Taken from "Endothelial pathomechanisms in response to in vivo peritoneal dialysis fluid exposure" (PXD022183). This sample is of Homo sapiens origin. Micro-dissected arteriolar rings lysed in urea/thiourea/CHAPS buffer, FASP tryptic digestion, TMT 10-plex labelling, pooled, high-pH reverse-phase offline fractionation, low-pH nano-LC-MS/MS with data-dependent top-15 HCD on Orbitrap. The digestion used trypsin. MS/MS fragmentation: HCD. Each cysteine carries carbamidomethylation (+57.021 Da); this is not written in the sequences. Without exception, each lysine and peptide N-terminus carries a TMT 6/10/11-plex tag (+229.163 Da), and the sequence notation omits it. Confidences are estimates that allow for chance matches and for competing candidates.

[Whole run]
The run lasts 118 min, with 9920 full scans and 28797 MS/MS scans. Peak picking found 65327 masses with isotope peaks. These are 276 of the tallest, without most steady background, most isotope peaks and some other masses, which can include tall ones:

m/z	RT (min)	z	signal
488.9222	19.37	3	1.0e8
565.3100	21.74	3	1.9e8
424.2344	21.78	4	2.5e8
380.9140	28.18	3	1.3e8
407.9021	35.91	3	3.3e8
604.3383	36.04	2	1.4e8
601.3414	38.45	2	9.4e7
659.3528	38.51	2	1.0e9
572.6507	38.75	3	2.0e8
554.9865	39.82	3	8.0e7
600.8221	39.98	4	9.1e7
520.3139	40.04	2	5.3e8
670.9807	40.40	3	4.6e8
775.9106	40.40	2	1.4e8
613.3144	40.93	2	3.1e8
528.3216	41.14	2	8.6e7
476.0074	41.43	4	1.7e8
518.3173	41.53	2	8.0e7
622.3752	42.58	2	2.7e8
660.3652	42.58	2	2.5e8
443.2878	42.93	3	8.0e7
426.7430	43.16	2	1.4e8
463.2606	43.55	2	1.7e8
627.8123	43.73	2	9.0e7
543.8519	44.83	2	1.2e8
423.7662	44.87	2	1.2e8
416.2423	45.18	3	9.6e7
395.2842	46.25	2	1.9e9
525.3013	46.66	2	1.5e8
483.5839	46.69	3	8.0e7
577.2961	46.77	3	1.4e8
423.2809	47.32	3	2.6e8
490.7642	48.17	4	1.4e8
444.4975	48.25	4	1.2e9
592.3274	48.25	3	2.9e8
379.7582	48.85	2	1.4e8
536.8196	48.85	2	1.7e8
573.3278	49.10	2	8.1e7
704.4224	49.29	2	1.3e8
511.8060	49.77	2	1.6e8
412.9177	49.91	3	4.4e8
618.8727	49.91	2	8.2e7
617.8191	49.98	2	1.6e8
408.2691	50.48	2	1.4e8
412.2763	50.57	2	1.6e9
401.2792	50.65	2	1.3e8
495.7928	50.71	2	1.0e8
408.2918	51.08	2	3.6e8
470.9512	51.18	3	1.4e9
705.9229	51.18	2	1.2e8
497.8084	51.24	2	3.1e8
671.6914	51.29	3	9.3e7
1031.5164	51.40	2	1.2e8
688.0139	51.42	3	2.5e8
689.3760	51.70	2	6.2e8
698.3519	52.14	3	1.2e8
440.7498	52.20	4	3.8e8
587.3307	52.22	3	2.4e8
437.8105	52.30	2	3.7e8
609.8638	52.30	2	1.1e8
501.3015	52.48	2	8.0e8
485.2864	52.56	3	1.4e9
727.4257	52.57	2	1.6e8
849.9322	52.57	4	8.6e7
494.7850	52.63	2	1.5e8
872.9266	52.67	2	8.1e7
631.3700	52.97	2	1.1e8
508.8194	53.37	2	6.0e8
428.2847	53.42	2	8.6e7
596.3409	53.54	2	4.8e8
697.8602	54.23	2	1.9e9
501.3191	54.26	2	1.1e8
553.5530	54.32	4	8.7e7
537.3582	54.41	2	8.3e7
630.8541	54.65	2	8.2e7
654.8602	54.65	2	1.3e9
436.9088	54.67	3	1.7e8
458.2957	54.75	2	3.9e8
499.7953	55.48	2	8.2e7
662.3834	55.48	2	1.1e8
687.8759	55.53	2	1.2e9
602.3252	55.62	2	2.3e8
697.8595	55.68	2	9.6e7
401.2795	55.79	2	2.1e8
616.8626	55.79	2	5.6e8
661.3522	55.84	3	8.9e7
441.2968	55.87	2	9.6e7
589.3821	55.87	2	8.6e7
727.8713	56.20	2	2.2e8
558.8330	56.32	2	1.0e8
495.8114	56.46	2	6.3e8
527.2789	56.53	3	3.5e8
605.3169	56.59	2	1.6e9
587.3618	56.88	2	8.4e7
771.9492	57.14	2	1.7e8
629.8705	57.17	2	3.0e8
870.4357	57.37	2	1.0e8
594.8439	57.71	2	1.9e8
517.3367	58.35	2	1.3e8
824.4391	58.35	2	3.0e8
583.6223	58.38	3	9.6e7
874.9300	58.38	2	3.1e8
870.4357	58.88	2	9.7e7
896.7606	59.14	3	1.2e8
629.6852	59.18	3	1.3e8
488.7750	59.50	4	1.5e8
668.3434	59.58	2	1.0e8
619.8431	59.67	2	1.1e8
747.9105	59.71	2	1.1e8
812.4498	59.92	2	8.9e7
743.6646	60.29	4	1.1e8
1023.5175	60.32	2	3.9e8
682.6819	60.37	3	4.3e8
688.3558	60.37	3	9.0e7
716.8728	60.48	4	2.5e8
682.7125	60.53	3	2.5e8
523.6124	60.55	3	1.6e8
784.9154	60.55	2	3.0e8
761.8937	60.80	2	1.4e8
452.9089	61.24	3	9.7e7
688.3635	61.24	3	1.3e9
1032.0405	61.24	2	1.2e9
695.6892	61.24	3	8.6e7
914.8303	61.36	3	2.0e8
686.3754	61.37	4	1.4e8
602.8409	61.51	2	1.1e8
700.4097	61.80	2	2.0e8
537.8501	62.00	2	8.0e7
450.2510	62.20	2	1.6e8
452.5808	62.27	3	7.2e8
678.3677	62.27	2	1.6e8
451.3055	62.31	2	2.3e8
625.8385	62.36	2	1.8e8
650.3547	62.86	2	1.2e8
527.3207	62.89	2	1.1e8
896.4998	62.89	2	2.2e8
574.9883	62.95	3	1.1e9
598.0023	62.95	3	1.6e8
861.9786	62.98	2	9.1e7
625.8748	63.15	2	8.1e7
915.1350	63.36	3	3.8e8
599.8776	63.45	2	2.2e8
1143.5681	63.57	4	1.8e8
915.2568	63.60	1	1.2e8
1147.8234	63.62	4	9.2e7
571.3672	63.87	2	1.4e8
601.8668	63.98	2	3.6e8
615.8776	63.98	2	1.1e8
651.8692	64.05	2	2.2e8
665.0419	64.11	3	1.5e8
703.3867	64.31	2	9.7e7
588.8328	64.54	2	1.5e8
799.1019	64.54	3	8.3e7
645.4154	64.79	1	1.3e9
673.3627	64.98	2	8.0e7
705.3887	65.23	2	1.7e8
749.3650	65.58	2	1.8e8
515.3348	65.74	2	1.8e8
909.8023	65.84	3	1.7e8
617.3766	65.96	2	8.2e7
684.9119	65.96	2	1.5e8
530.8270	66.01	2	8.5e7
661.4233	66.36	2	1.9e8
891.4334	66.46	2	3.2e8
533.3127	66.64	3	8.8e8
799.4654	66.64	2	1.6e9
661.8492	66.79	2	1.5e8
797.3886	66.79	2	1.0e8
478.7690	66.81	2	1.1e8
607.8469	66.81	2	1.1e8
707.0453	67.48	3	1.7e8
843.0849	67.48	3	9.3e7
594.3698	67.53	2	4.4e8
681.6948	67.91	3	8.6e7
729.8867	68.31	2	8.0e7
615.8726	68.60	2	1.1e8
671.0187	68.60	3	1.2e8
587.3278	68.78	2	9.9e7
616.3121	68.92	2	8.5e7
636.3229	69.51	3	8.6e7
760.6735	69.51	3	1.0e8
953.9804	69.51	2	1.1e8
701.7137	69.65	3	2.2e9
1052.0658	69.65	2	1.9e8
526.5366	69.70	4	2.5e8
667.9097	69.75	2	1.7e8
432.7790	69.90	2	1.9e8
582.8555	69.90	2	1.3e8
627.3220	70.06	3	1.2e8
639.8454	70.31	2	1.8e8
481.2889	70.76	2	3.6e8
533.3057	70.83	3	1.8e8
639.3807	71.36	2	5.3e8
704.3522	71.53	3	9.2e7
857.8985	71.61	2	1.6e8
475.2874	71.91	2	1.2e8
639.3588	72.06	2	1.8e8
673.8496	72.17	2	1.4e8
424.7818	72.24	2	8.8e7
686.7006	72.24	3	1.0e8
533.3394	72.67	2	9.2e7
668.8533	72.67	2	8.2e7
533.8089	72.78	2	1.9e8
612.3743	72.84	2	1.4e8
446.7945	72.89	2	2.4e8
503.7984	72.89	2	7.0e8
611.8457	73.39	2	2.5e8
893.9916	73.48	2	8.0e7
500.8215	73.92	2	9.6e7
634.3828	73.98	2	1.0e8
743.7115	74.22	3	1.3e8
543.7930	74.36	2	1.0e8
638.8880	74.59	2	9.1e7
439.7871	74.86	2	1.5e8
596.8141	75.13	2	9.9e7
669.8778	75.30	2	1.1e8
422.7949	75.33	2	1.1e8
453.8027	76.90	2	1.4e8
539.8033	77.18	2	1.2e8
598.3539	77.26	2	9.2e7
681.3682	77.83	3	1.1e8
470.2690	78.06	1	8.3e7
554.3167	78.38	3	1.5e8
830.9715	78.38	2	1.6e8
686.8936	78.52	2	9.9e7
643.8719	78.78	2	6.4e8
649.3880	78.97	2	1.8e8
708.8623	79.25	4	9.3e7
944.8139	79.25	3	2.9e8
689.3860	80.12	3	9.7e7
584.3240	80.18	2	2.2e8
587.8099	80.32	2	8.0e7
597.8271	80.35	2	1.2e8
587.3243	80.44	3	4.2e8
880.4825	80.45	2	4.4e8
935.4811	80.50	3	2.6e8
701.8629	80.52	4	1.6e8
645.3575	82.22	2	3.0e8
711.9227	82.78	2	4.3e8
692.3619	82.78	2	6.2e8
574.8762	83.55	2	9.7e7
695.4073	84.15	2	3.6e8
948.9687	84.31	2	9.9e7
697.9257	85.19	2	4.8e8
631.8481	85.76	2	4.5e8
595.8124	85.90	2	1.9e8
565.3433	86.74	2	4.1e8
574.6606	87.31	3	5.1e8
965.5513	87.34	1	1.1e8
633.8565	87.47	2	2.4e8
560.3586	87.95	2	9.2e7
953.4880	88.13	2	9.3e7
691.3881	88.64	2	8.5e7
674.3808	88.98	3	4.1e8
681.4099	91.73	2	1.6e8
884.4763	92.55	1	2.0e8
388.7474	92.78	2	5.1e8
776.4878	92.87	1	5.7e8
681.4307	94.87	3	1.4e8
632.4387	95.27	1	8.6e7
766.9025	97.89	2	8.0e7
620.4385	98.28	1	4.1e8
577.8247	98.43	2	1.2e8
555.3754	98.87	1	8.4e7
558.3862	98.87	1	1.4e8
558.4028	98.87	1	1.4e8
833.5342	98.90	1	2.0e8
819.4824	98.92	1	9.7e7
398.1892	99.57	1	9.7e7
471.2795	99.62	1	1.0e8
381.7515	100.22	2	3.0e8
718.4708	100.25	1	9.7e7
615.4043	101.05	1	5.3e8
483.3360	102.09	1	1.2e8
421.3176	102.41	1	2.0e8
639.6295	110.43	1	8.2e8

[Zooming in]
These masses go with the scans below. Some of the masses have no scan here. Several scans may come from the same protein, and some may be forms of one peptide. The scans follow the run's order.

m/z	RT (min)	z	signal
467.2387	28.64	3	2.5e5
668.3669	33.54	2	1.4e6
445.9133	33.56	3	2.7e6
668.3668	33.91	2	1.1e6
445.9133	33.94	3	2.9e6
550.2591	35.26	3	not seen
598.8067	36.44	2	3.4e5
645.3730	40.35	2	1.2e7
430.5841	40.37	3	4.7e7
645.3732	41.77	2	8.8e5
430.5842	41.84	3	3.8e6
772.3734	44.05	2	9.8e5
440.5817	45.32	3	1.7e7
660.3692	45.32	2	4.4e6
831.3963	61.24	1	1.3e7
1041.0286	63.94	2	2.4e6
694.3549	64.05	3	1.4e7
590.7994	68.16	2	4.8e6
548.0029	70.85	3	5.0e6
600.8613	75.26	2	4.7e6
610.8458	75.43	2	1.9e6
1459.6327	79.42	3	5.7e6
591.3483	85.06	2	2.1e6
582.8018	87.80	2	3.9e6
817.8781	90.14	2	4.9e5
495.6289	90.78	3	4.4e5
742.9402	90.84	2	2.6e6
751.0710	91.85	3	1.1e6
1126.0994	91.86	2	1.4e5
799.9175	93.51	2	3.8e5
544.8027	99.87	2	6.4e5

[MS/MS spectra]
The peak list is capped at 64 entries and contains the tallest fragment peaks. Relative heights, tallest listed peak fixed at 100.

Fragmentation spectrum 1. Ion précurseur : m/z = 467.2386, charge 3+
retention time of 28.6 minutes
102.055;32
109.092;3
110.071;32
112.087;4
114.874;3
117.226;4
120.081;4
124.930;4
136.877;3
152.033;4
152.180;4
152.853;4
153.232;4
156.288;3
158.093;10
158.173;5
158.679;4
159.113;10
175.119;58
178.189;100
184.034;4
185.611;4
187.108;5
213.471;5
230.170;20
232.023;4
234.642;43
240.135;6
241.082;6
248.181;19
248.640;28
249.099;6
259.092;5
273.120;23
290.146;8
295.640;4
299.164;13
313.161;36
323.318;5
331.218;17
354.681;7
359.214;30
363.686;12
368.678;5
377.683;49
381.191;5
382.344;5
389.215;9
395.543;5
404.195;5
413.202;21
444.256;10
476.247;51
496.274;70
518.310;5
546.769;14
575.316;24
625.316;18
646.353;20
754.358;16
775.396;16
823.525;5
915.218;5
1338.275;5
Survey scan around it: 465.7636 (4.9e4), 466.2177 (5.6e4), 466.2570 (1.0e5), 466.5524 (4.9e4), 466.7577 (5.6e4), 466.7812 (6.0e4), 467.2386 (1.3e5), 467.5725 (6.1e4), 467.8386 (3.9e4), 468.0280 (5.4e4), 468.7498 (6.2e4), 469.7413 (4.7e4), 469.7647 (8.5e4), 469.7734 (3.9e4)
Sequences that fit:
1. EHEEAVSVDR - 0.99
Matched peaks: 102.055 [Imm-E], 110.071 [Imm-H], 112.087 [Imm-R-NH3], 158.093 [y1-NH3], 159.113 [VS-CO internal], 175.119 [y1], 187.108 [VS internal], 230.170 [tag ion], 241.082 [EE-H2O internal], 248.640 [b2²⁺], 259.092 [EE internal], 273.120 [y2-NH3], 290.146 [y2], 313.161 [b3²⁺], 331.218 [a1], 359.214 [b1], 368.678 [b4-H2O²⁺], 377.683 [b4²⁺], 389.215 [y3], 404.195 [b5-H2O²⁺], 413.202 [b5²⁺], 476.247 [y4], 496.274 [b2], 575.316 [y5], 625.316 [b3], 646.353 [y6], 754.358 [b4], 775.396 [y7]

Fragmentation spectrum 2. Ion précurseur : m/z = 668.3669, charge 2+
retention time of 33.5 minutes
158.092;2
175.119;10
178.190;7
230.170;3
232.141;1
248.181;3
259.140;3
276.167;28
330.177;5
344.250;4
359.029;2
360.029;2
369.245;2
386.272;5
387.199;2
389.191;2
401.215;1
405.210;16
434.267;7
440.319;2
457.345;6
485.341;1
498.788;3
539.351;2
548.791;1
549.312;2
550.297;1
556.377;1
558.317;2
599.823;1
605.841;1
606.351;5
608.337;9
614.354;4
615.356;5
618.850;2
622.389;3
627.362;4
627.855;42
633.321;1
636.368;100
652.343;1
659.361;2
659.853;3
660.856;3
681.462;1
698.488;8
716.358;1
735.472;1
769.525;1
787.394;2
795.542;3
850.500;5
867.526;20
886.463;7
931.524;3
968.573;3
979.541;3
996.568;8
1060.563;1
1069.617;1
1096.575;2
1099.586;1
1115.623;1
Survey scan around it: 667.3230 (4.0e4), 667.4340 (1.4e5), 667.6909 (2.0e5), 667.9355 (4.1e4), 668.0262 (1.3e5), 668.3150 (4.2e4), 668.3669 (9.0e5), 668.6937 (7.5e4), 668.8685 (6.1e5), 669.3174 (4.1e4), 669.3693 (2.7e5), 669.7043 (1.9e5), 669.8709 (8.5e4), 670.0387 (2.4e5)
Sequences that fit:
1. RVAM[Oxidation]IDETR - 0.99
Matched peaks: 158.092 [y1-NH3], 175.119 [y1], 230.170 [tag ion], 259.140 [y2-NH3], 276.167 [y2], 386.272 [b1], 387.199 [y3-H2O], 405.210 [y3], 457.345 [a2], 485.341 [b2], 539.351 [b3-NH3], 556.377 [b3], 633.321 [y5], 636.368 [parent-CH4SO²⁺], 659.361 [parent-H2O²⁺], 659.853 [parent-NH3²⁺], 716.358 [y6-CH4SO], 787.394 [y7-CH4SO], 867.526 [b6-CH4SO], 886.463 [y8-CH4SO], 931.524 [b6], 996.568 [b7-CH4SO], 1060.563 [b7]

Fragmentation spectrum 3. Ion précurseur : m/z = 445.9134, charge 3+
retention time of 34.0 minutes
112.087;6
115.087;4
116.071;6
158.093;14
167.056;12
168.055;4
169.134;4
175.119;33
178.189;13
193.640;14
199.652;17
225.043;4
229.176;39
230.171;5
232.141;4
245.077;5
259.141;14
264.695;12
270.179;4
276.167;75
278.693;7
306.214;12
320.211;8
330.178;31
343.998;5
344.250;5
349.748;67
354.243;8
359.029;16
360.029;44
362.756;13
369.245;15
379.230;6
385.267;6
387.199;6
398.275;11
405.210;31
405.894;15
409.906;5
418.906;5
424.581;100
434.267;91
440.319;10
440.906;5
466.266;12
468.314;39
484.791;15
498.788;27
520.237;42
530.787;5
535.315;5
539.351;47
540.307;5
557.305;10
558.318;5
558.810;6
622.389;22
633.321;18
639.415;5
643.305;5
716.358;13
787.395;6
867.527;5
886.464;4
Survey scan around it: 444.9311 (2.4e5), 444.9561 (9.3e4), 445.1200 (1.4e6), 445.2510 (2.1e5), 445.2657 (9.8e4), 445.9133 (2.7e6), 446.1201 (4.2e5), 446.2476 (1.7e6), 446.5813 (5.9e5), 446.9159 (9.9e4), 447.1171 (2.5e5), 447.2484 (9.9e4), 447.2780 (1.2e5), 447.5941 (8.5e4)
Same neutral mass as scan 2, in a different charge state and at about the same time. Recurring here: scan 2's y1, y2, y3 and y5.
Sequences that fit:
1. RVAM[Oxidation]IDETR - 0.99
Matched peaks: 112.087 [Imm-R-NH3], 158.093 [y1-NH3], 175.119 [y1], 193.640 [b1²⁺], 230.171 [tag ion], 259.141 [y2-NH3], 270.179 [b3-NH3²⁺], 276.167 [y2], 278.693 [b3²⁺], 387.199 [y3-H2O], 405.210 [y3], 424.581 [parent-CH4SO³⁺], 466.266 [b6²⁺], 468.314 [b2-NH3], 520.237 [y4], 530.787 [b7²⁺], 539.351 [b3-NH3], 633.321 [y5], 639.415 [b4-CH4SO], 716.358 [y6-CH4SO], 787.395 [y7-CH4SO], 867.527 [b6-CH4SO], 886.464 [y8-CH4SO]

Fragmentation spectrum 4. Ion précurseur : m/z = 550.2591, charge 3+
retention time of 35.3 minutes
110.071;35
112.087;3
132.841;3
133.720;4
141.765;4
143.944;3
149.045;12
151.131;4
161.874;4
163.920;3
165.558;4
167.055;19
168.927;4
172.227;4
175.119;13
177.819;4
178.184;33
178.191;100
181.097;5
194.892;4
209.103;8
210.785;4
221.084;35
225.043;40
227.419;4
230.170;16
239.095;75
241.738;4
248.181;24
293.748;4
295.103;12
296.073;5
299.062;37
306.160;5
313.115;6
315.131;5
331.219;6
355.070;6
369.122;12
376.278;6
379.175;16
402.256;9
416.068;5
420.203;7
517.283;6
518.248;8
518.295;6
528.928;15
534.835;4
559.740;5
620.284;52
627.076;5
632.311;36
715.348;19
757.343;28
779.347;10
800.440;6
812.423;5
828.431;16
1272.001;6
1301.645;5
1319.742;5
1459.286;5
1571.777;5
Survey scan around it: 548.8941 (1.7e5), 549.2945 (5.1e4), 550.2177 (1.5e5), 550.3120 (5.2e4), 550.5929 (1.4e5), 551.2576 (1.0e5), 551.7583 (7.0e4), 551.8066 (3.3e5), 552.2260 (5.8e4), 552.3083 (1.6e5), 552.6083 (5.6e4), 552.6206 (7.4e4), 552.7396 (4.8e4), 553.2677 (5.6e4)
Sequences that fit:
1. TAN[Deamidated]DM[Oxidation]IHAENMR - 0.99
Matched peaks: 110.071 [Imm-H], 112.087 [Imm-R-NH3], 175.119 [y1], 230.170 [tag ion], 306.160 [y2], 315.131 [AEN internal], 331.219 [b1], 379.175 [y6²⁺], 402.256 [b2], 420.203 [y3], 517.283 [b3], 528.928 [parent-CH4SO³⁺], 620.284 [y5], 632.311 [b4], 715.348 [b5-CH4SO], 757.343 [y6], 779.347 [b5], 828.431 [b6-CH4SO]

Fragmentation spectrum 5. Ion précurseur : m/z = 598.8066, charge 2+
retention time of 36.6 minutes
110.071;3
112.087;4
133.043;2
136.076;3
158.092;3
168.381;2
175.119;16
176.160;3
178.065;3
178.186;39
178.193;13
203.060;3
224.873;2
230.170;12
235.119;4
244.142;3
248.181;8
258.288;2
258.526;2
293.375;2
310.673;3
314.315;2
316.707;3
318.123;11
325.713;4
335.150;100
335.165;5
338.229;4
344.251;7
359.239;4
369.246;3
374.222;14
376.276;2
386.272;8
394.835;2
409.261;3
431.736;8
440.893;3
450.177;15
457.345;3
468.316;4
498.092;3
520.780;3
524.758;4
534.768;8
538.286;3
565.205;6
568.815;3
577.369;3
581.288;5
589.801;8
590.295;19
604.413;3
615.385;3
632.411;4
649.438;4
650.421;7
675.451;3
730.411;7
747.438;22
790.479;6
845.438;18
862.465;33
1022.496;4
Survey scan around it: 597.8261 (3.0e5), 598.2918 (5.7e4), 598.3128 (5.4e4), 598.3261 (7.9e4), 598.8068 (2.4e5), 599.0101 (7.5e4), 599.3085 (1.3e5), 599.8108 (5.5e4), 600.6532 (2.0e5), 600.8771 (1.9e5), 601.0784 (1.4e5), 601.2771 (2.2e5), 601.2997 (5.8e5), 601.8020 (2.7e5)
Sequences that fit:
1. RVFN[Deamidated]DCR - 0.99
Matched peaks: 112.087 [Imm-R-NH3], 133.043 [Imm-C(cam)], 158.092 [y1-NH3], 175.119 [y1], 230.170 [tag ion], 318.123 [y2-NH3], 335.150 [y2], 374.222 [b4²⁺], 386.272 [b1], 431.736 [b5²⁺], 450.177 [y3], 457.345 [a2], 468.316 [b2-NH3], 565.205 [y4], 589.801 [parent-H2O²⁺], 590.295 [parent-NH3²⁺], 604.413 [a3], 615.385 [b3-NH3], 632.411 [b3], 730.411 [b4-NH3], 747.438 [b4], 845.438 [b5-NH3], 862.465 [b5], 1022.496 [b6]

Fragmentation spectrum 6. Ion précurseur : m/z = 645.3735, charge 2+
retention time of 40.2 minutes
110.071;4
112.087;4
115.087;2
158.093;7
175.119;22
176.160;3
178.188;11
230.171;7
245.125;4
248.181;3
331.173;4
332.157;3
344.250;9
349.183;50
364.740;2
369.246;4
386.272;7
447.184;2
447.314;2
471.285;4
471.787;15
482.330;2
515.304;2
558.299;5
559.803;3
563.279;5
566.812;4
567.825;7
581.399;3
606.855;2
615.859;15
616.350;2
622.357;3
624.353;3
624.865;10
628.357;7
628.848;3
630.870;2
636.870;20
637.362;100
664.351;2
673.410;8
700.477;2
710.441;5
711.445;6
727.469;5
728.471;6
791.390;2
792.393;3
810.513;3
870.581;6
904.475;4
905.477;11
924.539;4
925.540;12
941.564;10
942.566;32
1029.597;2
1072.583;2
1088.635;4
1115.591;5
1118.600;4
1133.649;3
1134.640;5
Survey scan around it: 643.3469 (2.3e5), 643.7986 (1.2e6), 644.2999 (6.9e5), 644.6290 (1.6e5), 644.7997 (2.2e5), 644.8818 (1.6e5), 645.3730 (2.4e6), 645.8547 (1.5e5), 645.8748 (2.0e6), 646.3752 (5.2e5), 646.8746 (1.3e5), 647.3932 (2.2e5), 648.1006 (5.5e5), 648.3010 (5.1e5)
Sequences that fit:
1. RLVEVDSSR - 0.99
Matched peaks: 112.087 [Imm-R-NH3], 158.093 [y1-NH3], 175.119 [y1], 230.171 [tag ion], 245.125 [y2-NH3], 331.173 [y3-H2O], 332.157 [y3-NH3], 349.183 [y3], 386.272 [b1], 447.184 [y4-NH3], 471.285 [b6²⁺], 482.330 [b2-NH3], 563.279 [y5], 581.399 [b3-NH3], 710.441 [b4-NH3], 727.469 [b4], 791.390 [y7], 904.475 [y8], 924.539 [b6-NH3], 941.564 [b6]

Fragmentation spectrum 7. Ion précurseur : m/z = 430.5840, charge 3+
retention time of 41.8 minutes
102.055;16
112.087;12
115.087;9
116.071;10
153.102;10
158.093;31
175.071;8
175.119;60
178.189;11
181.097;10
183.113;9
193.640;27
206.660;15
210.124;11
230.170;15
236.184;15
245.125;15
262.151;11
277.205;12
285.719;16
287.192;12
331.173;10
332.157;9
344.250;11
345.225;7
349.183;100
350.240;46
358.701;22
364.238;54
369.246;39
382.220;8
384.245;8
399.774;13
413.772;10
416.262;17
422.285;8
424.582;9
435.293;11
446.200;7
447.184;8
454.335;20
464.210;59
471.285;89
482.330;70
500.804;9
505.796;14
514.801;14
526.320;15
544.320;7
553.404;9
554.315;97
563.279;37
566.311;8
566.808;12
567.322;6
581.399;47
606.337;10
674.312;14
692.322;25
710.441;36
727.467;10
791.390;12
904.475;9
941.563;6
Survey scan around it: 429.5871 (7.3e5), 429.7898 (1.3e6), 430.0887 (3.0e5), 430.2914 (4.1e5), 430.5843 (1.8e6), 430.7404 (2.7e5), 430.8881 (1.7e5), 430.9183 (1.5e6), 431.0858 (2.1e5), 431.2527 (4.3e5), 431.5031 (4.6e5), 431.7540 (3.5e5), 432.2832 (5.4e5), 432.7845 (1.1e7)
The same neutral mass as scan 6, in a different charge state, but 2 min later. Recurring here: that scan's b4, b6, b6²⁺, y1, y3, y5, y7 and y8.
Sequences that fit:
1. RLVEVDSSR - 0.99
Matched peaks: 102.055 [Imm-E], 112.087 [Imm-R-NH3], 158.093 [y1-NH3], 175.071 [SS internal], 175.119 [y1], 193.640 [b1²⁺], 230.170 [tag ion], 245.125 [y2-NH3], 262.151 [y2], 331.173 [y3-H2O], 332.157 [y3-NH3], 349.183 [y3], 364.238 [b4²⁺], 413.772 [b5²⁺], 424.582 [parent-H2O³⁺], 446.200 [y4-H2O], 447.184 [y4-NH3], 464.210 [y4], 471.285 [b6²⁺], 482.330 [b2-NH3], 505.796 [b7-H2O²⁺], 514.801 [b7²⁺], 563.279 [y5], 581.399 [b3-NH3], 674.312 [y6-H2O], 692.322 [y6], 710.441 [b4-NH3], 727.467 [b4], 791.390 [y7], 904.475 [y8], 941.563 [b6]

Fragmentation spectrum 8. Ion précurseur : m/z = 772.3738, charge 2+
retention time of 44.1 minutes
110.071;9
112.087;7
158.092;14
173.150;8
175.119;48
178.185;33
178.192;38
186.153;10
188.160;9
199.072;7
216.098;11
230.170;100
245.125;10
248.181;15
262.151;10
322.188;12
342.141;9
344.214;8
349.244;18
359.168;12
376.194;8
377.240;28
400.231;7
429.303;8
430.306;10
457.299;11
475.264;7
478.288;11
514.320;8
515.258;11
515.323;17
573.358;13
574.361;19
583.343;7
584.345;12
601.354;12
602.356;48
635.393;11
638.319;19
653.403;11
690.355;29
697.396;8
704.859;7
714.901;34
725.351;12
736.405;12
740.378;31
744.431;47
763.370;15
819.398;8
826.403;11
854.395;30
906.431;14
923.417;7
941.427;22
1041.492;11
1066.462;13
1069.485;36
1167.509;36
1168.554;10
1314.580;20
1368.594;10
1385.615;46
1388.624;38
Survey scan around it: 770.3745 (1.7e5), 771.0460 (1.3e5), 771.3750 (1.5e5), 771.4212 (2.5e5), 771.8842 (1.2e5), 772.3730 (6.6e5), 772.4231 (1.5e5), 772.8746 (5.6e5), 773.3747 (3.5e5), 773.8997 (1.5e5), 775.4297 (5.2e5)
Sequences that fit:
1. FTCSESQVNSR - 0.99
Matched peaks: 112.087 [Imm-R-NH3], 158.092 [y1-NH3], 175.119 [y1], 230.170 [tag ion], 245.125 [y2-NH3], 262.151 [y2], 349.244 [a1], 359.168 [y3-NH3], 376.194 [y3], 377.240 [b1], 475.264 [y4], 478.288 [b2], 638.319 [b3], 690.355 [y6], 725.351 [b4], 763.370 [parent-H2O²⁺], 819.398 [y7], 826.403 [a5], 854.395 [b5], 906.431 [y8], 923.417 [b6-H2O], 941.427 [b6], 1041.492 [a7], 1066.462 [y9], 1069.485 [b7], 1167.509 [y10], 1168.554 [b8]

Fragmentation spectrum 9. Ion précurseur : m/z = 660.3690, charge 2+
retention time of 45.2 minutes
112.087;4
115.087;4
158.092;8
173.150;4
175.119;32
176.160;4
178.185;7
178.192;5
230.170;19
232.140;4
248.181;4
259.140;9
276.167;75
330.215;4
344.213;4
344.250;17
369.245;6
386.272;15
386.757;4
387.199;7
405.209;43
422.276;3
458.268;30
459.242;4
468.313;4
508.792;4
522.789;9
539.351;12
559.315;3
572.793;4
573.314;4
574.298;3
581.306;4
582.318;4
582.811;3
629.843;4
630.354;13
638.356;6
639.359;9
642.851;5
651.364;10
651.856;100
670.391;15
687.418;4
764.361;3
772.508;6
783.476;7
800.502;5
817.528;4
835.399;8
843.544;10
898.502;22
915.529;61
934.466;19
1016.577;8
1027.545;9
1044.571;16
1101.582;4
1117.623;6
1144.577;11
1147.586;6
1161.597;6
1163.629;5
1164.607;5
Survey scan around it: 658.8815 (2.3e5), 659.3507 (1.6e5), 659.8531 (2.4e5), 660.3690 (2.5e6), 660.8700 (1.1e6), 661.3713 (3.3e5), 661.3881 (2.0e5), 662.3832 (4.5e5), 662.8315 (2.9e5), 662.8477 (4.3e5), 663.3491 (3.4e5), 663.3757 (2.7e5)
Compared with scan 3, the neutral mass is about 15.99 Da lighter. Recurring here: scan 3's y1, y2 and y3. Moved by the same mass, divided by the ion's charge: that scan's b6²⁺ to 458.268, b7²⁺ to 522.789.
Sequences that fit:
1. RVAMIDETR - 0.99
Matched peaks: 112.087 [Imm-R-NH3], 158.092 [y1-NH3], 175.119 [y1], 230.170 [tag ion], 259.140 [y2-NH3], 276.167 [y2], 344.213 [b4²⁺], 386.272 [b1], 387.199 [y3-H2O], 405.209 [y3], 458.268 [b6²⁺], 468.313 [b2-NH3], 522.789 [b7²⁺], 539.351 [b3-NH3], 573.314 [b8²⁺], 651.364 [parent-H2O²⁺], 651.856 [parent-NH3²⁺], 670.391 [b4-NH3], 687.418 [b4], 764.361 [y6], 772.508 [a5], 783.476 [b5-NH3], 800.502 [b5], 835.399 [y7], 898.502 [b6-NH3], 915.529 [b6], 934.466 [y8], 1016.577 [a7], 1027.545 [b7-NH3], 1044.571 [b7]

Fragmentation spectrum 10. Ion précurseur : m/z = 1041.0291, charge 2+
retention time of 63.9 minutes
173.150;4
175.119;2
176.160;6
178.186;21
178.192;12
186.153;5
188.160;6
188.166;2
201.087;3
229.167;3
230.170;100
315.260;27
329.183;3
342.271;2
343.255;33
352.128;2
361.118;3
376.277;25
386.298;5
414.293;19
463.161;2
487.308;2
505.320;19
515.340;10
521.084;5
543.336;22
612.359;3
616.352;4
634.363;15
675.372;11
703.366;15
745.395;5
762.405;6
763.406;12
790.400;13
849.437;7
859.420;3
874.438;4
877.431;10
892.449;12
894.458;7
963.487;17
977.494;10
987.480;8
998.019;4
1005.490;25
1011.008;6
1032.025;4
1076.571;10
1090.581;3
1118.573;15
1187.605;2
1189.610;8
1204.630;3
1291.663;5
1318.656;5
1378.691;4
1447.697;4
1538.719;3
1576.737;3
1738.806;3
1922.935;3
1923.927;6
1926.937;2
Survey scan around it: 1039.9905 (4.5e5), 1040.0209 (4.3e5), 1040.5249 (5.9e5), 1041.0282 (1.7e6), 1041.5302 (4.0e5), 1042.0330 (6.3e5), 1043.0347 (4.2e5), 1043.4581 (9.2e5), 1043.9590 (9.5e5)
Sequences that fit:
1. IAECSSQLAEEEEK - 0.99
Matched peaks: 201.087 [AE internal], 230.170 [tag ion], 315.260 [a1], 329.183 [SQL internal], 343.255 [b1], 361.118 [AEC internal], 376.277 [y1], 386.298 [a2], 414.293 [b2], 463.161 [CSSQ internal], 487.308 [y2-H2O], 505.320 [y2], 515.340 [a3], 543.336 [b3], 616.352 [y3-H2O], 634.363 [y3], 675.372 [a4], 703.366 [b4], 745.395 [y4-H2O], 762.405 [a5], 763.406 [y4], 790.400 [b5], 849.437 [a6], 859.420 [b6-H2O], 874.438 [y5-H2O], 877.431 [b6], 892.449 [y5], 963.487 [y6], 977.494 [a7], 987.480 [b7-H2O], 1005.490 [b7], 1032.025 [parent-H2O²⁺], 1076.571 [y7], 1090.581 [a8], 1118.573 [b8], 1187.605 [y8-NH3], 1189.610 [b9], 1204.630 [y8], 1291.663 [y9], 1318.656 [b10], 1378.691 [y10], 1447.697 [b11], 1538.719 [y11], 1576.737 [b12], 1738.806 [y13]

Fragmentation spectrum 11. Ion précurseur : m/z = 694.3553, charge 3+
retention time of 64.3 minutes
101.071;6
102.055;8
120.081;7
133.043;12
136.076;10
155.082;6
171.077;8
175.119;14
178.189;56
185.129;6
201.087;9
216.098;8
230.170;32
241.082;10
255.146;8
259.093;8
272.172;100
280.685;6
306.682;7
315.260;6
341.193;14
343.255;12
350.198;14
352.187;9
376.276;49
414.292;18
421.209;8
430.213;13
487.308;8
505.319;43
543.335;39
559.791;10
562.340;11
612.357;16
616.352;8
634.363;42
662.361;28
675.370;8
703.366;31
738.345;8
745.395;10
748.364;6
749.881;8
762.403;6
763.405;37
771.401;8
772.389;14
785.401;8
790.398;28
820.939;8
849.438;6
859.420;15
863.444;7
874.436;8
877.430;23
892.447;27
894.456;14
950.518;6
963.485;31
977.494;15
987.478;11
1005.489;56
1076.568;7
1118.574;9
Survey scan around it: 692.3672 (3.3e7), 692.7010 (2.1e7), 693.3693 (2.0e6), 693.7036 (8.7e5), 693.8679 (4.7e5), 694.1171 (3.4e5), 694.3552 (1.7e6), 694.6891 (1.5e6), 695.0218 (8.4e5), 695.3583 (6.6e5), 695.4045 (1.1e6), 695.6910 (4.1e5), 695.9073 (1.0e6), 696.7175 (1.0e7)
The same neutral mass as scan 10, in a different charge state and at about the same time. Recurring here: that scan's b8, y1, y2, y3, y4, y5, y6 and y7.
Sequences that fit:
1. IAECSSQLAEEEEK - 0.99
Matched peaks: 101.071 [Imm-Q], 102.055 [Imm-E], 133.043 [Imm-C(cam)], 185.129 [LA internal], 201.087 [AE internal], 216.098 [SQ internal], 230.170 [tag ion], 241.082 [EE-H2O internal], 259.093 [EE internal], 315.260 [a1], 343.255 [b1], 376.276 [y1], 414.292 [b2], 487.308 [y2-H2O], 505.319 [y2], 543.335 [b3], 616.352 [y3-H2O], 634.363 [y3], 675.370 [a4], 703.366 [b4], 745.395 [y4-H2O], 762.403 [a5], 763.405 [y4], 772.389 [b5-H2O], 790.398 [b5], 849.438 [a6], 859.420 [b6-H2O], 874.436 [y5-H2O], 877.430 [b6], 892.447 [y5], 963.485 [y6], 977.494 [a7], 987.478 [b7-H2O], 1005.489 [b7], 1076.568 [y7], 1118.574 [b8]

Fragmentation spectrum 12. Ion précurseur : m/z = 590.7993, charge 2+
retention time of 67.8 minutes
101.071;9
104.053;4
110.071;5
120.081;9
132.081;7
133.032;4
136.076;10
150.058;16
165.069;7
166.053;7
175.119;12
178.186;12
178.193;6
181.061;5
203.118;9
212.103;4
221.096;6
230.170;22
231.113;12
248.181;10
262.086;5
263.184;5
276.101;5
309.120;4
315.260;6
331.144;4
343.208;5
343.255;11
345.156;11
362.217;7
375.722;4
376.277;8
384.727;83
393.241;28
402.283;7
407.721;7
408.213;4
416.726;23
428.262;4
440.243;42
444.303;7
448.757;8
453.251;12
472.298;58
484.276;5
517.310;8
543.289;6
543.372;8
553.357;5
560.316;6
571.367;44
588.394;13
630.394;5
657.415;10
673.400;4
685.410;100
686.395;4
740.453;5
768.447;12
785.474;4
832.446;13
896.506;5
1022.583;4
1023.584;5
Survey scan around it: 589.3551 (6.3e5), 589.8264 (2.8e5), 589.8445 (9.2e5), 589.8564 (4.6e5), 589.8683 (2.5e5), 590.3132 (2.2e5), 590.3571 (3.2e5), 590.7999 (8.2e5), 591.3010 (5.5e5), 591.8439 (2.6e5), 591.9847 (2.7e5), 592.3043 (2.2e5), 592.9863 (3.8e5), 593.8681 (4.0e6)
Sequences that fit:
1. LEVNM[Oxidation]QAM - 0.99
Matched peaks: 101.071 [Imm-Q], 104.053 [Imm-M], 150.058 [y1], 221.096 [y2], 230.170 [tag ion], 315.260 [a1], 331.144 [y3-H2O], 343.255 [b1], 444.303 [a2], 472.298 [b2], 543.372 [a3], 553.357 [b3-H2O], 571.367 [b3], 657.415 [a4], 685.410 [b4], 768.447 [b5-CH4SO], 832.446 [b5], 896.506 [b6-CH4SO]

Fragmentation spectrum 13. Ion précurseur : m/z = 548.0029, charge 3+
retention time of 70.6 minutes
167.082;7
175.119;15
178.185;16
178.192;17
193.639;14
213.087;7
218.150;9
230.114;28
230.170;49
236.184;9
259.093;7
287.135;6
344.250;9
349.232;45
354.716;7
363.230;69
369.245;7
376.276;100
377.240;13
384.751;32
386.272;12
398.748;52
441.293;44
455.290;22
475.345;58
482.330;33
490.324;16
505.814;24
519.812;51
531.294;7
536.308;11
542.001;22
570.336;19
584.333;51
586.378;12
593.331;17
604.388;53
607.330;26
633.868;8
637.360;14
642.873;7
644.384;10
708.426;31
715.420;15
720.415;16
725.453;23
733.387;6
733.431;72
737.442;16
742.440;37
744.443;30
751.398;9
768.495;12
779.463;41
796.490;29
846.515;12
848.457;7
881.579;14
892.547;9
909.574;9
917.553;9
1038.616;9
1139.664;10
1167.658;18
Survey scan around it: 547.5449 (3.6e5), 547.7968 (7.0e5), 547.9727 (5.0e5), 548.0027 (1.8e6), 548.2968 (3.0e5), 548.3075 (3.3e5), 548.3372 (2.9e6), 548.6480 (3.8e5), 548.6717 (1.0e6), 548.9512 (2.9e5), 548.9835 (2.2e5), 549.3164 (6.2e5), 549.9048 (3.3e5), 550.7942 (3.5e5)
Sequences that fit:
1. RLPEAIEEVK - 0.99
Matched peaks: 193.639 [b1²⁺], 230.170 [tag ion], 259.093 [EE internal], 354.716 [b4-NH3²⁺], 363.230 [b4²⁺], 376.276 [y1], 386.272 [b1], 398.748 [b5²⁺], 455.290 [b6²⁺], 475.345 [y2], 482.330 [b2-NH3], 519.812 [b7²⁺], 542.001 [parent-H2O³⁺], 584.333 [b8²⁺], 586.378 [y3-H2O], 604.388 [y3], 633.868 [b9²⁺], 708.426 [b4-NH3], 715.420 [y4-H2O], 725.453 [b4], 733.431 [y4], 768.495 [a5], 779.463 [b5-NH3], 796.490 [b5], 846.515 [y5], 881.579 [a6], 892.547 [b6-NH3], 909.574 [b6], 917.553 [y6], 1038.616 [b7], 1139.664 [a8], 1167.658 [b8]

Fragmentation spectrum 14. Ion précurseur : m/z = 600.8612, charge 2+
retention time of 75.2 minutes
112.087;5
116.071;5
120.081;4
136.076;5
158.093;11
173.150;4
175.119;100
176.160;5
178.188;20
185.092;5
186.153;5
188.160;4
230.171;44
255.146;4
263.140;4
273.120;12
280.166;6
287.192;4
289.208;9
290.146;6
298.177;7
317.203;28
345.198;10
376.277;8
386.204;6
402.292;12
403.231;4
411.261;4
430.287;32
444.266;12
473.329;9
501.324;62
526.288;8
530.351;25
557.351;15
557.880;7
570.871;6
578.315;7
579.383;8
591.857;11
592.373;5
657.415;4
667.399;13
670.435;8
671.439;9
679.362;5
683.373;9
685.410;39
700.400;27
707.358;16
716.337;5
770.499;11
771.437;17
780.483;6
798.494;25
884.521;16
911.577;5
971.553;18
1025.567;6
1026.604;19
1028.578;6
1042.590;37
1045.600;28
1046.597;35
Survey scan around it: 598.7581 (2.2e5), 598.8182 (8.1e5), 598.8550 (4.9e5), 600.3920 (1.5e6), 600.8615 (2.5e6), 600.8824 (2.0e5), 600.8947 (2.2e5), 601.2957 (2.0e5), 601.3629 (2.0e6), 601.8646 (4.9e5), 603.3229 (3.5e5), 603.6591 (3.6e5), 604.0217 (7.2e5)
Sequences that fit:
1. SLAPSLLDR - 0.99
Matched peaks: 112.087 [Imm-R-NH3], 158.093 [y1-NH3], 175.119 [y1], 185.092 [PS internal], 230.171 [tag ion], 273.120 [y2-NH3], 280.166 [PSL-H2O internal], 289.208 [a1], 290.146 [y2], 298.177 [PSL internal], 317.203 [b1], 386.204 [y3-NH3], 402.292 [a2], 403.231 [y3], 411.261 [PSLL internal], 430.287 [b2], 473.329 [a3], 501.324 [b3], 526.288 [PSLLD internal], 591.857 [parent-H2O²⁺], 657.415 [a5], 667.399 [b5-H2O], 683.373 [y6-NH3], 685.410 [b5], 700.400 [y6], 770.499 [a6], 771.437 [y7], 780.483 [b6-H2O], 798.494 [b6], 884.521 [y8], 911.577 [b7], 1026.604 [b8]

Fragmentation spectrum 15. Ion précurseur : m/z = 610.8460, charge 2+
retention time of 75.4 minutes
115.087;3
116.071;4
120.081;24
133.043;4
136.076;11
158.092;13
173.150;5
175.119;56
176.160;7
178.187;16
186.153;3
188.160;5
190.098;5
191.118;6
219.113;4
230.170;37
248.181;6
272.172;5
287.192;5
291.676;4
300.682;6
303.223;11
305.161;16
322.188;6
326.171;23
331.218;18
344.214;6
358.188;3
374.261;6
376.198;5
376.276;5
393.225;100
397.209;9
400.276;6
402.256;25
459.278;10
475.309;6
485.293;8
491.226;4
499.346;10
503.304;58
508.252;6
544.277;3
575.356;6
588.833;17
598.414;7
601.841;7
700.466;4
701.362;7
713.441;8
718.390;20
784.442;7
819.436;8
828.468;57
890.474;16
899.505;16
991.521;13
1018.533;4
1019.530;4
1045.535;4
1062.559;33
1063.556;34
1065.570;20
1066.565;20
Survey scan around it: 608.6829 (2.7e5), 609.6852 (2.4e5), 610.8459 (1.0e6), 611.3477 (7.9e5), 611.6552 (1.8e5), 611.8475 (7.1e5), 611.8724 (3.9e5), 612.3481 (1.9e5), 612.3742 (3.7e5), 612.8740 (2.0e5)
Sequences that fit:
1. TATPLDAFR - 0.99
Matched peaks: 120.081 [Imm-F], 158.092 [y1-NH3], 175.119 [y1], 191.118 [AF-CO internal], 219.113 [AF internal], 230.170 [tag ion], 303.223 [a1], 305.161 [y2-NH3], 322.188 [y2], 326.171 [PLD internal], 331.218 [b1], 374.261 [a2], 376.198 [y3-NH3], 393.225 [y3], 397.209 [PLDA internal], 402.256 [b2], 475.309 [a3], 485.293 [b3-H2O], 491.226 [y4-NH3], 503.304 [b3], 508.252 [y4], 544.277 [PLDAF internal], 601.841 [parent-H2O²⁺], 701.362 [y6-NH3], 713.441 [b5], 718.390 [y6], 819.436 [y7], 828.468 [b6], 890.474 [y8], 899.505 [b7]

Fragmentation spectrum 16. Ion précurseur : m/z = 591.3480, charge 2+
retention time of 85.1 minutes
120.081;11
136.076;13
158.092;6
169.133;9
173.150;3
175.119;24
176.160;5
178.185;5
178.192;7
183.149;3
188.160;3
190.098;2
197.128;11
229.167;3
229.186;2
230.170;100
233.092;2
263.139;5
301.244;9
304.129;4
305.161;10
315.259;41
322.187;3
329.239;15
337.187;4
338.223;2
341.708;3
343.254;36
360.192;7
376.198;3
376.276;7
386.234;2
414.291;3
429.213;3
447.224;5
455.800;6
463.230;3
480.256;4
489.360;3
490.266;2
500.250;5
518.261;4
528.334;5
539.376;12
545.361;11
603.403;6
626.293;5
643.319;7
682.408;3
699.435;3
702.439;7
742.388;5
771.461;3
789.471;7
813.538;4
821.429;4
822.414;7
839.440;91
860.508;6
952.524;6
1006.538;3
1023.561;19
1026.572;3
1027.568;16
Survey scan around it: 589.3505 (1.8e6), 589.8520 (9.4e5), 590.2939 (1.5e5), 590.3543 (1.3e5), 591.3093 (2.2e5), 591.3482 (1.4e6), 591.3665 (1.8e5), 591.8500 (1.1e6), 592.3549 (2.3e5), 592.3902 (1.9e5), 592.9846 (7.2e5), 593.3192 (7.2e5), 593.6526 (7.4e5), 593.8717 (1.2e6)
Sequences that fit:
1. IPVYSAFR - 0.99
Matched peaks: 120.081 [Imm-F], 136.076 [Imm-Y], 158.092 [y1-NH3], 169.133 [PV-CO internal], 175.119 [y1], 197.128 [PV internal], 230.170 [tag ion], 263.139 [VY internal], 305.161 [y2-NH3], 315.259 [a1], 322.187 [y2], 343.254 [b1], 360.192 [PVY internal], 376.198 [y3-NH3], 447.224 [PVYS internal], 463.230 [y4-NH3], 480.256 [y4], 518.261 [PVYSA internal], 539.376 [b3], 626.293 [y5-NH3], 643.319 [y5], 702.439 [b4], 742.388 [y6], 771.461 [b5-H2O], 789.471 [b5], 821.429 [y7-H2O], 822.414 [y7-NH3], 839.440 [y7], 860.508 [b6]

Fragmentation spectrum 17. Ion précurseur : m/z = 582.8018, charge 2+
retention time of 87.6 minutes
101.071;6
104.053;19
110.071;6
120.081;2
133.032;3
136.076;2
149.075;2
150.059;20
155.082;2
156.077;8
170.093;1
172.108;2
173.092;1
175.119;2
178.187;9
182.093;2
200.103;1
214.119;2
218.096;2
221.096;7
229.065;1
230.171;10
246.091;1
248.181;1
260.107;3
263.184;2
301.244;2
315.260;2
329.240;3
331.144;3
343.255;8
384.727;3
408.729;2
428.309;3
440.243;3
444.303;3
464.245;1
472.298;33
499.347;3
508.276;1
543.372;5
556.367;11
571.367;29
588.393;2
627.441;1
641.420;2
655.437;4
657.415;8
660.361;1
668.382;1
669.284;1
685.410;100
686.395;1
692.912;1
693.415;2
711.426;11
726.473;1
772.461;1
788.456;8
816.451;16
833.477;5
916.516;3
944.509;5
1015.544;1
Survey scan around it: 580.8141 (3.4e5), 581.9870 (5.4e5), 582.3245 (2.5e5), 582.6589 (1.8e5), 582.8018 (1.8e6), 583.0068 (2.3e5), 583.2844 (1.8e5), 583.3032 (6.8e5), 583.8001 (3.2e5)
Against scan 12, this peptide measures about 16.00 Da lighter. Shared peaks include that scan's b1, b2, b3, b4, y1 and y2. Shifted by that mass: that scan's b5 to 816.451.
Sequences that fit:
1. LEVNMQAM - 0.99
Matched peaks: 101.071 [Imm-Q], 104.053 [Imm-M], 150.059 [y1], 172.108 [QA-CO internal], 200.103 [QA internal], 214.119 [VN internal], 218.096 [NM-CO internal], 221.096 [y2], 230.171 [tag ion], 246.091 [NM internal], 260.107 [MQ internal], 315.260 [a1], 331.144 [y3-H2O], 343.255 [b1], 444.303 [a2], 472.298 [b2], 543.372 [a3], 571.367 [b3], 657.415 [a4], 668.382 [b4-NH3], 685.410 [b4], 788.456 [a5], 816.451 [b5], 916.516 [a6], 944.509 [b6], 1015.544 [b7]

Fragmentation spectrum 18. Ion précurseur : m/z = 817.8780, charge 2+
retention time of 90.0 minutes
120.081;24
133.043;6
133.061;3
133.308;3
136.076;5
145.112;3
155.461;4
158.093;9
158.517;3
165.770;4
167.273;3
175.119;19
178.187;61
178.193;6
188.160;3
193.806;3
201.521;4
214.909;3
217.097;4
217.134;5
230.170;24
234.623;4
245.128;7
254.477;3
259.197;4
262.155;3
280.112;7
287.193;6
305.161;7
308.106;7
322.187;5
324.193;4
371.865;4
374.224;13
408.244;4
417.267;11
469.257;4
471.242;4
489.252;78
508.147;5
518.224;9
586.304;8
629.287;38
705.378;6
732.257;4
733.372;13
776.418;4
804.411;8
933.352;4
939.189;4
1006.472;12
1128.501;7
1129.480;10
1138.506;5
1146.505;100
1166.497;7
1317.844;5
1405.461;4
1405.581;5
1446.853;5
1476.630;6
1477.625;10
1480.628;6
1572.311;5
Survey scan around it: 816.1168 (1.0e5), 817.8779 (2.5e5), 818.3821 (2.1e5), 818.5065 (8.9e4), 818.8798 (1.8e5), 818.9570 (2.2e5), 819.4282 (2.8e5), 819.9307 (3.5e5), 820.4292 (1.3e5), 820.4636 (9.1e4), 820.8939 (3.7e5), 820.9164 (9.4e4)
Sequences that fit:
1. GSDPFASDCFFR - 0.99
Matched peaks: 120.081 [Imm-F], 133.043 [Imm-C(cam)], 158.093 [y1-NH3], 175.119 [y1], 217.134 [PF-CO internal], 230.170 [tag ion], 245.128 [PF internal], 259.197 [a1], 280.112 [CF-CO internal], 287.193 [b1], 305.161 [y2-NH3], 308.106 [CF internal], 322.187 [y2], 374.224 [b2], 469.257 [y3], 471.242 [b3-H2O], 489.252 [b3], 518.224 [PFASD internal], 586.304 [b4], 629.287 [y4], 705.378 [a5], 733.372 [b5], 776.418 [a6], 804.411 [b6], 1006.472 [b8], 1128.501 [y9-H2O], 1129.480 [y9-NH3], 1138.506 [a9], 1146.505 [y9], 1166.497 [b9]

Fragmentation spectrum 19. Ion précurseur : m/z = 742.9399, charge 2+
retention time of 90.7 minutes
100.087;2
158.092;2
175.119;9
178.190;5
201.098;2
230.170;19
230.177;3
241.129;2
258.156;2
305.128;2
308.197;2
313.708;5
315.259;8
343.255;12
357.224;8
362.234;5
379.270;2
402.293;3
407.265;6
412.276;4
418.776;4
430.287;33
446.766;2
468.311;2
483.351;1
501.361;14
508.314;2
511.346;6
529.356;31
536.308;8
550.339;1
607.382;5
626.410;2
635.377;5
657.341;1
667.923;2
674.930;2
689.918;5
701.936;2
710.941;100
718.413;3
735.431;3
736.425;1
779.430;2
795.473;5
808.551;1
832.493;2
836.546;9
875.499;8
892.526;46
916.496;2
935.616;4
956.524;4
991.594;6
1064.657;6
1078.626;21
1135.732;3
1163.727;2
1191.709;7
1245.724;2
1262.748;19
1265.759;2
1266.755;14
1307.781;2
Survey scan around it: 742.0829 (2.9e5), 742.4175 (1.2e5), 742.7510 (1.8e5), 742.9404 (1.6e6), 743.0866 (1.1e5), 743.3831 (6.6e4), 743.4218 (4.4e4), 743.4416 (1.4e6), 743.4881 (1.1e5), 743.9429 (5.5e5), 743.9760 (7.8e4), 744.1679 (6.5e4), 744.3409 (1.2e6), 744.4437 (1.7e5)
Sequences that fit:
1. LSVPPLVEVM[Oxidation]R - 0.99
Matched peaks: 158.092 [y1-NH3], 175.119 [y1], 230.170 [tag ion], 258.156 [y2-CH4SO], 305.128 [y2-NH3], 308.197 [PPL internal], 315.259 [a1], 343.255 [b1], 357.224 [y3-CH4SO], 402.293 [a2], 407.265 [VPPL internal], 412.276 [b2-H2O], 430.287 [b2], 501.361 [a3], 511.346 [b3-H2O], 529.356 [b3], 536.308 [PPLVE internal], 626.410 [b4], 635.377 [PPLVEV internal], 710.941 [parent-CH4SO²⁺], 795.473 [y7-CH4SO], 808.551 [a6], 836.546 [b6], 892.526 [y8-CH4SO], 935.616 [b7], 956.524 [y8], 991.594 [y9-CH4SO], 1064.657 [b8], 1078.626 [y10-CH4SO], 1135.732 [a9], 1163.727 [b9]

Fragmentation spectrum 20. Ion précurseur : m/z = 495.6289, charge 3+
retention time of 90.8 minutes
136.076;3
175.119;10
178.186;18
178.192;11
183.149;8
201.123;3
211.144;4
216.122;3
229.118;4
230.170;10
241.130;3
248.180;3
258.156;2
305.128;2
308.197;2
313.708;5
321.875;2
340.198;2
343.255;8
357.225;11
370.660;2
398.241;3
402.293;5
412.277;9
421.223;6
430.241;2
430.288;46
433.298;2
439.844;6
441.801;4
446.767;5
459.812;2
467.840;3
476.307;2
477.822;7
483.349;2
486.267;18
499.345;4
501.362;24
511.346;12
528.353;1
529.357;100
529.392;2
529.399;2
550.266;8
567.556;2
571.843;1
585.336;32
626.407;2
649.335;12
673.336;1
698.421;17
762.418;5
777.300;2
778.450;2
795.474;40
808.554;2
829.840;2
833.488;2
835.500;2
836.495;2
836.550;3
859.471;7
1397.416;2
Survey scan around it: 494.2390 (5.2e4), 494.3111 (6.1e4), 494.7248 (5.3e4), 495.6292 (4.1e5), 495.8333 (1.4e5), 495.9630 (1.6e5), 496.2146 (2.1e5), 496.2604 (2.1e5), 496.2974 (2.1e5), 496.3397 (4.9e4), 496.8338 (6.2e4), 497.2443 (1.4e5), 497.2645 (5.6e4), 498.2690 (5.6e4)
Same neutral mass as scan 19, in a different charge state and at about the same time. Recurring here: that scan's b1, b2, b3, b4, b6 and y1.
Sequences that fit:
1. LSVPPLVEVM[Oxidation]R - 0.99
Matched peaks: 175.119 [y1], 183.149 [PL-CO internal], 201.123 [VE-CO internal], 211.144 [PL internal], 229.118 [VE internal], 230.170 [tag ion], 258.156 [y2-CH4SO], 305.128 [y2-NH3], 308.197 [PPL internal], 343.255 [b1], 357.225 [y3-CH4SO], 398.241 [y7-CH4SO²⁺], 402.293 [a2], 412.277 [b2-H2O], 421.223 [y3], 430.241 [y7²⁺], 430.288 [b2], 486.267 [y4-CH4SO], 501.362 [a3], 511.346 [b3-H2O], 529.357 [b3], 550.266 [y4], 585.336 [y5-CH4SO], 626.407 [b4], 649.335 [y5], 698.421 [y6-CH4SO], 762.418 [y6], 795.474 [y7-CH4SO], 808.554 [a6], 836.550 [b6], 859.471 [y7]

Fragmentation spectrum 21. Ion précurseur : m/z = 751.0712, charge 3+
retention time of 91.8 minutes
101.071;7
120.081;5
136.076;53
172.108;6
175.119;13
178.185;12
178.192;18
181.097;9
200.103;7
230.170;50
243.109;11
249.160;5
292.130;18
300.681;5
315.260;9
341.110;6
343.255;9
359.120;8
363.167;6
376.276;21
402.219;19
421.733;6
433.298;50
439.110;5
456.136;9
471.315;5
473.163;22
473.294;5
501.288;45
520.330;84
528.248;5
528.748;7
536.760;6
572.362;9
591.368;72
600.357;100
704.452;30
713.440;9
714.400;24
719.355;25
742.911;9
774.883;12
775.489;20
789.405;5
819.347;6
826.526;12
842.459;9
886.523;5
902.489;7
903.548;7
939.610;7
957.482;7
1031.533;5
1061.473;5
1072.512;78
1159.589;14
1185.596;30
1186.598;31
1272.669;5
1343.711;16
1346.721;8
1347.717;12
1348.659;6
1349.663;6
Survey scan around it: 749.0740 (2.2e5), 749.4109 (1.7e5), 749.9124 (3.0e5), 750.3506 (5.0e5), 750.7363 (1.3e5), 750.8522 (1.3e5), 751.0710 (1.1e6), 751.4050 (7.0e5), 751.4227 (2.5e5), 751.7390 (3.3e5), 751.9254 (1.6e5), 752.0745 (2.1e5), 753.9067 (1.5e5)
Sequences that fit:
1. GDVVNQDDLYQALASGK - 0.99
Matched peaks: 101.071 [Imm-Q], 136.076 [Imm-Y], 172.108 [QA-CO internal], 200.103 [QA internal], 230.170 [tag ion], 243.109 [NQ internal], 292.130 [YQ internal], 359.120 [QDD internal], 363.167 [YQA internal], 376.276 [y1], 402.219 [b2], 433.298 [y2], 473.163 [NQDD internal], 473.294 [a3], 501.288 [b3], 520.330 [y3], 572.362 [a4], 591.368 [y4], 600.357 [b4], 704.452 [y5], 714.400 [b5], 775.489 [y6], 842.459 [b6], 886.523 [y7-NH3], 903.548 [y7], 957.482 [b7], 1072.512 [b8], 1185.596 [b9], 1186.598 [b9 isotope], 1348.659 [b10], 1349.663 [b10 isotope]

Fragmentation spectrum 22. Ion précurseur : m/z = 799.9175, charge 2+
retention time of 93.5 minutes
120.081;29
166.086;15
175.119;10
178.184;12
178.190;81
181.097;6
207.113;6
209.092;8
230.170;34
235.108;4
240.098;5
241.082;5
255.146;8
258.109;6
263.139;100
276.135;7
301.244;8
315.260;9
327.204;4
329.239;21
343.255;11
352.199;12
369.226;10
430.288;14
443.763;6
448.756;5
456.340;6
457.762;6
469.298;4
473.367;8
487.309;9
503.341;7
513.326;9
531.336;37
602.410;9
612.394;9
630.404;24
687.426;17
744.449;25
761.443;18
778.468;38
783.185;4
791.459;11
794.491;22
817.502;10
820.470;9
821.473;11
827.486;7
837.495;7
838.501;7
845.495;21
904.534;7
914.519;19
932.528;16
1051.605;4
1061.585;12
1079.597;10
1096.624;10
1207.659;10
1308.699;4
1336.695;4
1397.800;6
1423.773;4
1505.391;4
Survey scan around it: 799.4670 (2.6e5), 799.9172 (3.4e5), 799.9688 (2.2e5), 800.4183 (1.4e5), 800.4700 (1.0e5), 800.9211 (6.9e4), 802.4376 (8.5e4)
Sequences that fit: not identified

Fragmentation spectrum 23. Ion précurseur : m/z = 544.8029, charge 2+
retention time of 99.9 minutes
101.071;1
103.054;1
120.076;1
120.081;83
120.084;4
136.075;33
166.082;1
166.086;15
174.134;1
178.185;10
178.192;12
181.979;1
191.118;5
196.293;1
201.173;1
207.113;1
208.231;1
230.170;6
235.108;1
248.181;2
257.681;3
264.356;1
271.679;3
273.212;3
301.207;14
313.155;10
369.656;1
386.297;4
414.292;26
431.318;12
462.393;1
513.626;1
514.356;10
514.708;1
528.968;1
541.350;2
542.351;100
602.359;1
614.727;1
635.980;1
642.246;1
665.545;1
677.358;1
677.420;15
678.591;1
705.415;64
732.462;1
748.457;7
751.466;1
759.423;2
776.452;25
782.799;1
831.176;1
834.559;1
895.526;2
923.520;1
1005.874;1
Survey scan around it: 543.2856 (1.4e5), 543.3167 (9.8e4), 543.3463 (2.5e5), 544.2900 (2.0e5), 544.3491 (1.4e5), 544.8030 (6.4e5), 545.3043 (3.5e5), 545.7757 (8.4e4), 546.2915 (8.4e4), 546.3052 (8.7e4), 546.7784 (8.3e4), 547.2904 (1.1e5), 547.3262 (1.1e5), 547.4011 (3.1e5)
Sequences that fit:
1. ALQYAFF - 0.98
Matched peaks: 101.071 [Imm-Q], 120.081 [Imm-F], 136.075 [Imm-Y], 166.086 [y1], 207.113 [YA-CO internal], 230.170 [tag ion], 235.108 [YA internal], 273.212 [a1], 301.207 [b1], 313.155 [y2], 386.297 [a2], 414.292 [b2], 514.356 [a3], 542.351 [b3], 677.420 [a4], 705.415 [b4], 748.457 [a5], 759.423 [b5-NH3], 776.452 [b5], 895.526 [a6], 923.520 [b6]

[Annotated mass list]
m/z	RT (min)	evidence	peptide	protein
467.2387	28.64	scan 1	EHEEAVSVDR	MTAP
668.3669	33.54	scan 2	RVAM[Oxidation]IDETR	IMMT
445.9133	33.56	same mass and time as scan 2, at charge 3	RVAM[Oxidation]IDETR	IMMT
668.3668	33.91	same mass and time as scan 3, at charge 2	RVAM[Oxidation]IDETR	IMMT
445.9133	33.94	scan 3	RVAM[Oxidation]IDETR	IMMT
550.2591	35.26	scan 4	TAN[Deamidated]DM[Oxidation]IHAENMR	MSN
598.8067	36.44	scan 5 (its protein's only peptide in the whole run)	RVFN[Deamidated]DCR	GNAS (or a close relative) (rests on one peptide)
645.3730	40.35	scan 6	RLVEVDSSR	LMNB2
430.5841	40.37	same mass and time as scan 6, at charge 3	RLVEVDSSR	LMNB2
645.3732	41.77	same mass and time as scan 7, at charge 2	RLVEVDSSR	LMNB2
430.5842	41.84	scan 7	RLVEVDSSR	LMNB2
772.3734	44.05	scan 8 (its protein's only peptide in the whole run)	FTCSESQVNSR	IGF2R (rests on one peptide)
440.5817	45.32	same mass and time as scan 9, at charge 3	RVAMIDETR	IMMT
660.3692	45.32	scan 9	RVAMIDETR	IMMT
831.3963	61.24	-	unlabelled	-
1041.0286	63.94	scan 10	IAECSSQLAEEEEK	MYH10
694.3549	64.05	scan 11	IAECSSQLAEEEEK	MYH10
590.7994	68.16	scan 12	LEVNM[Oxidation]QAM	MYH10
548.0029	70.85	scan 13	RLPEAIEEVK	GRHPR
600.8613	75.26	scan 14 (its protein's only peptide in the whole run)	SLAPSLLDR	TMEM167A (rests on one peptide)
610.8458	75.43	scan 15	TATPLDAFR	GFOD1
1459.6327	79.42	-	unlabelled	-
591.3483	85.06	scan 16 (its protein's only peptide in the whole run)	IPVYSAFR	ENDOD1 (rests on one peptide)
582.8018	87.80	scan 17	LEVNMQAM	MYH10
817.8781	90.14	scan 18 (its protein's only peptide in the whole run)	GSDPFASDCFFR	EPS15 (rests on one peptide)
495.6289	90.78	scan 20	LSVPPLVEVM[Oxidation]R	BCAM
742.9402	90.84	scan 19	LSVPPLVEVM[Oxidation]R	BCAM
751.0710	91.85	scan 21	GDVVNQDDLYQALASGK	GRHPR
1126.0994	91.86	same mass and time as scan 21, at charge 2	GDVVNQDDLYQALASGK	GRHPR
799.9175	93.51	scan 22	unlabelled	-
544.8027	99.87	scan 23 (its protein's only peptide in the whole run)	ALQYAFF	EHHADH (rests on one peptide)

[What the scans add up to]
- Scans 10, 11, 12 and 17: 2 peptides of Myosin-10 (MYH10, P35580). These scans cover residues 1008-1021 and 1565-1572 of its 1976 residues.
- Scans 13 and 21: 2 peptides of Glyoxylate reductase/hydroxypyruvate reductase (GRHPR, Q9UBQ7). These scans cover residues 125-134 and 246-262 of its 328 residues.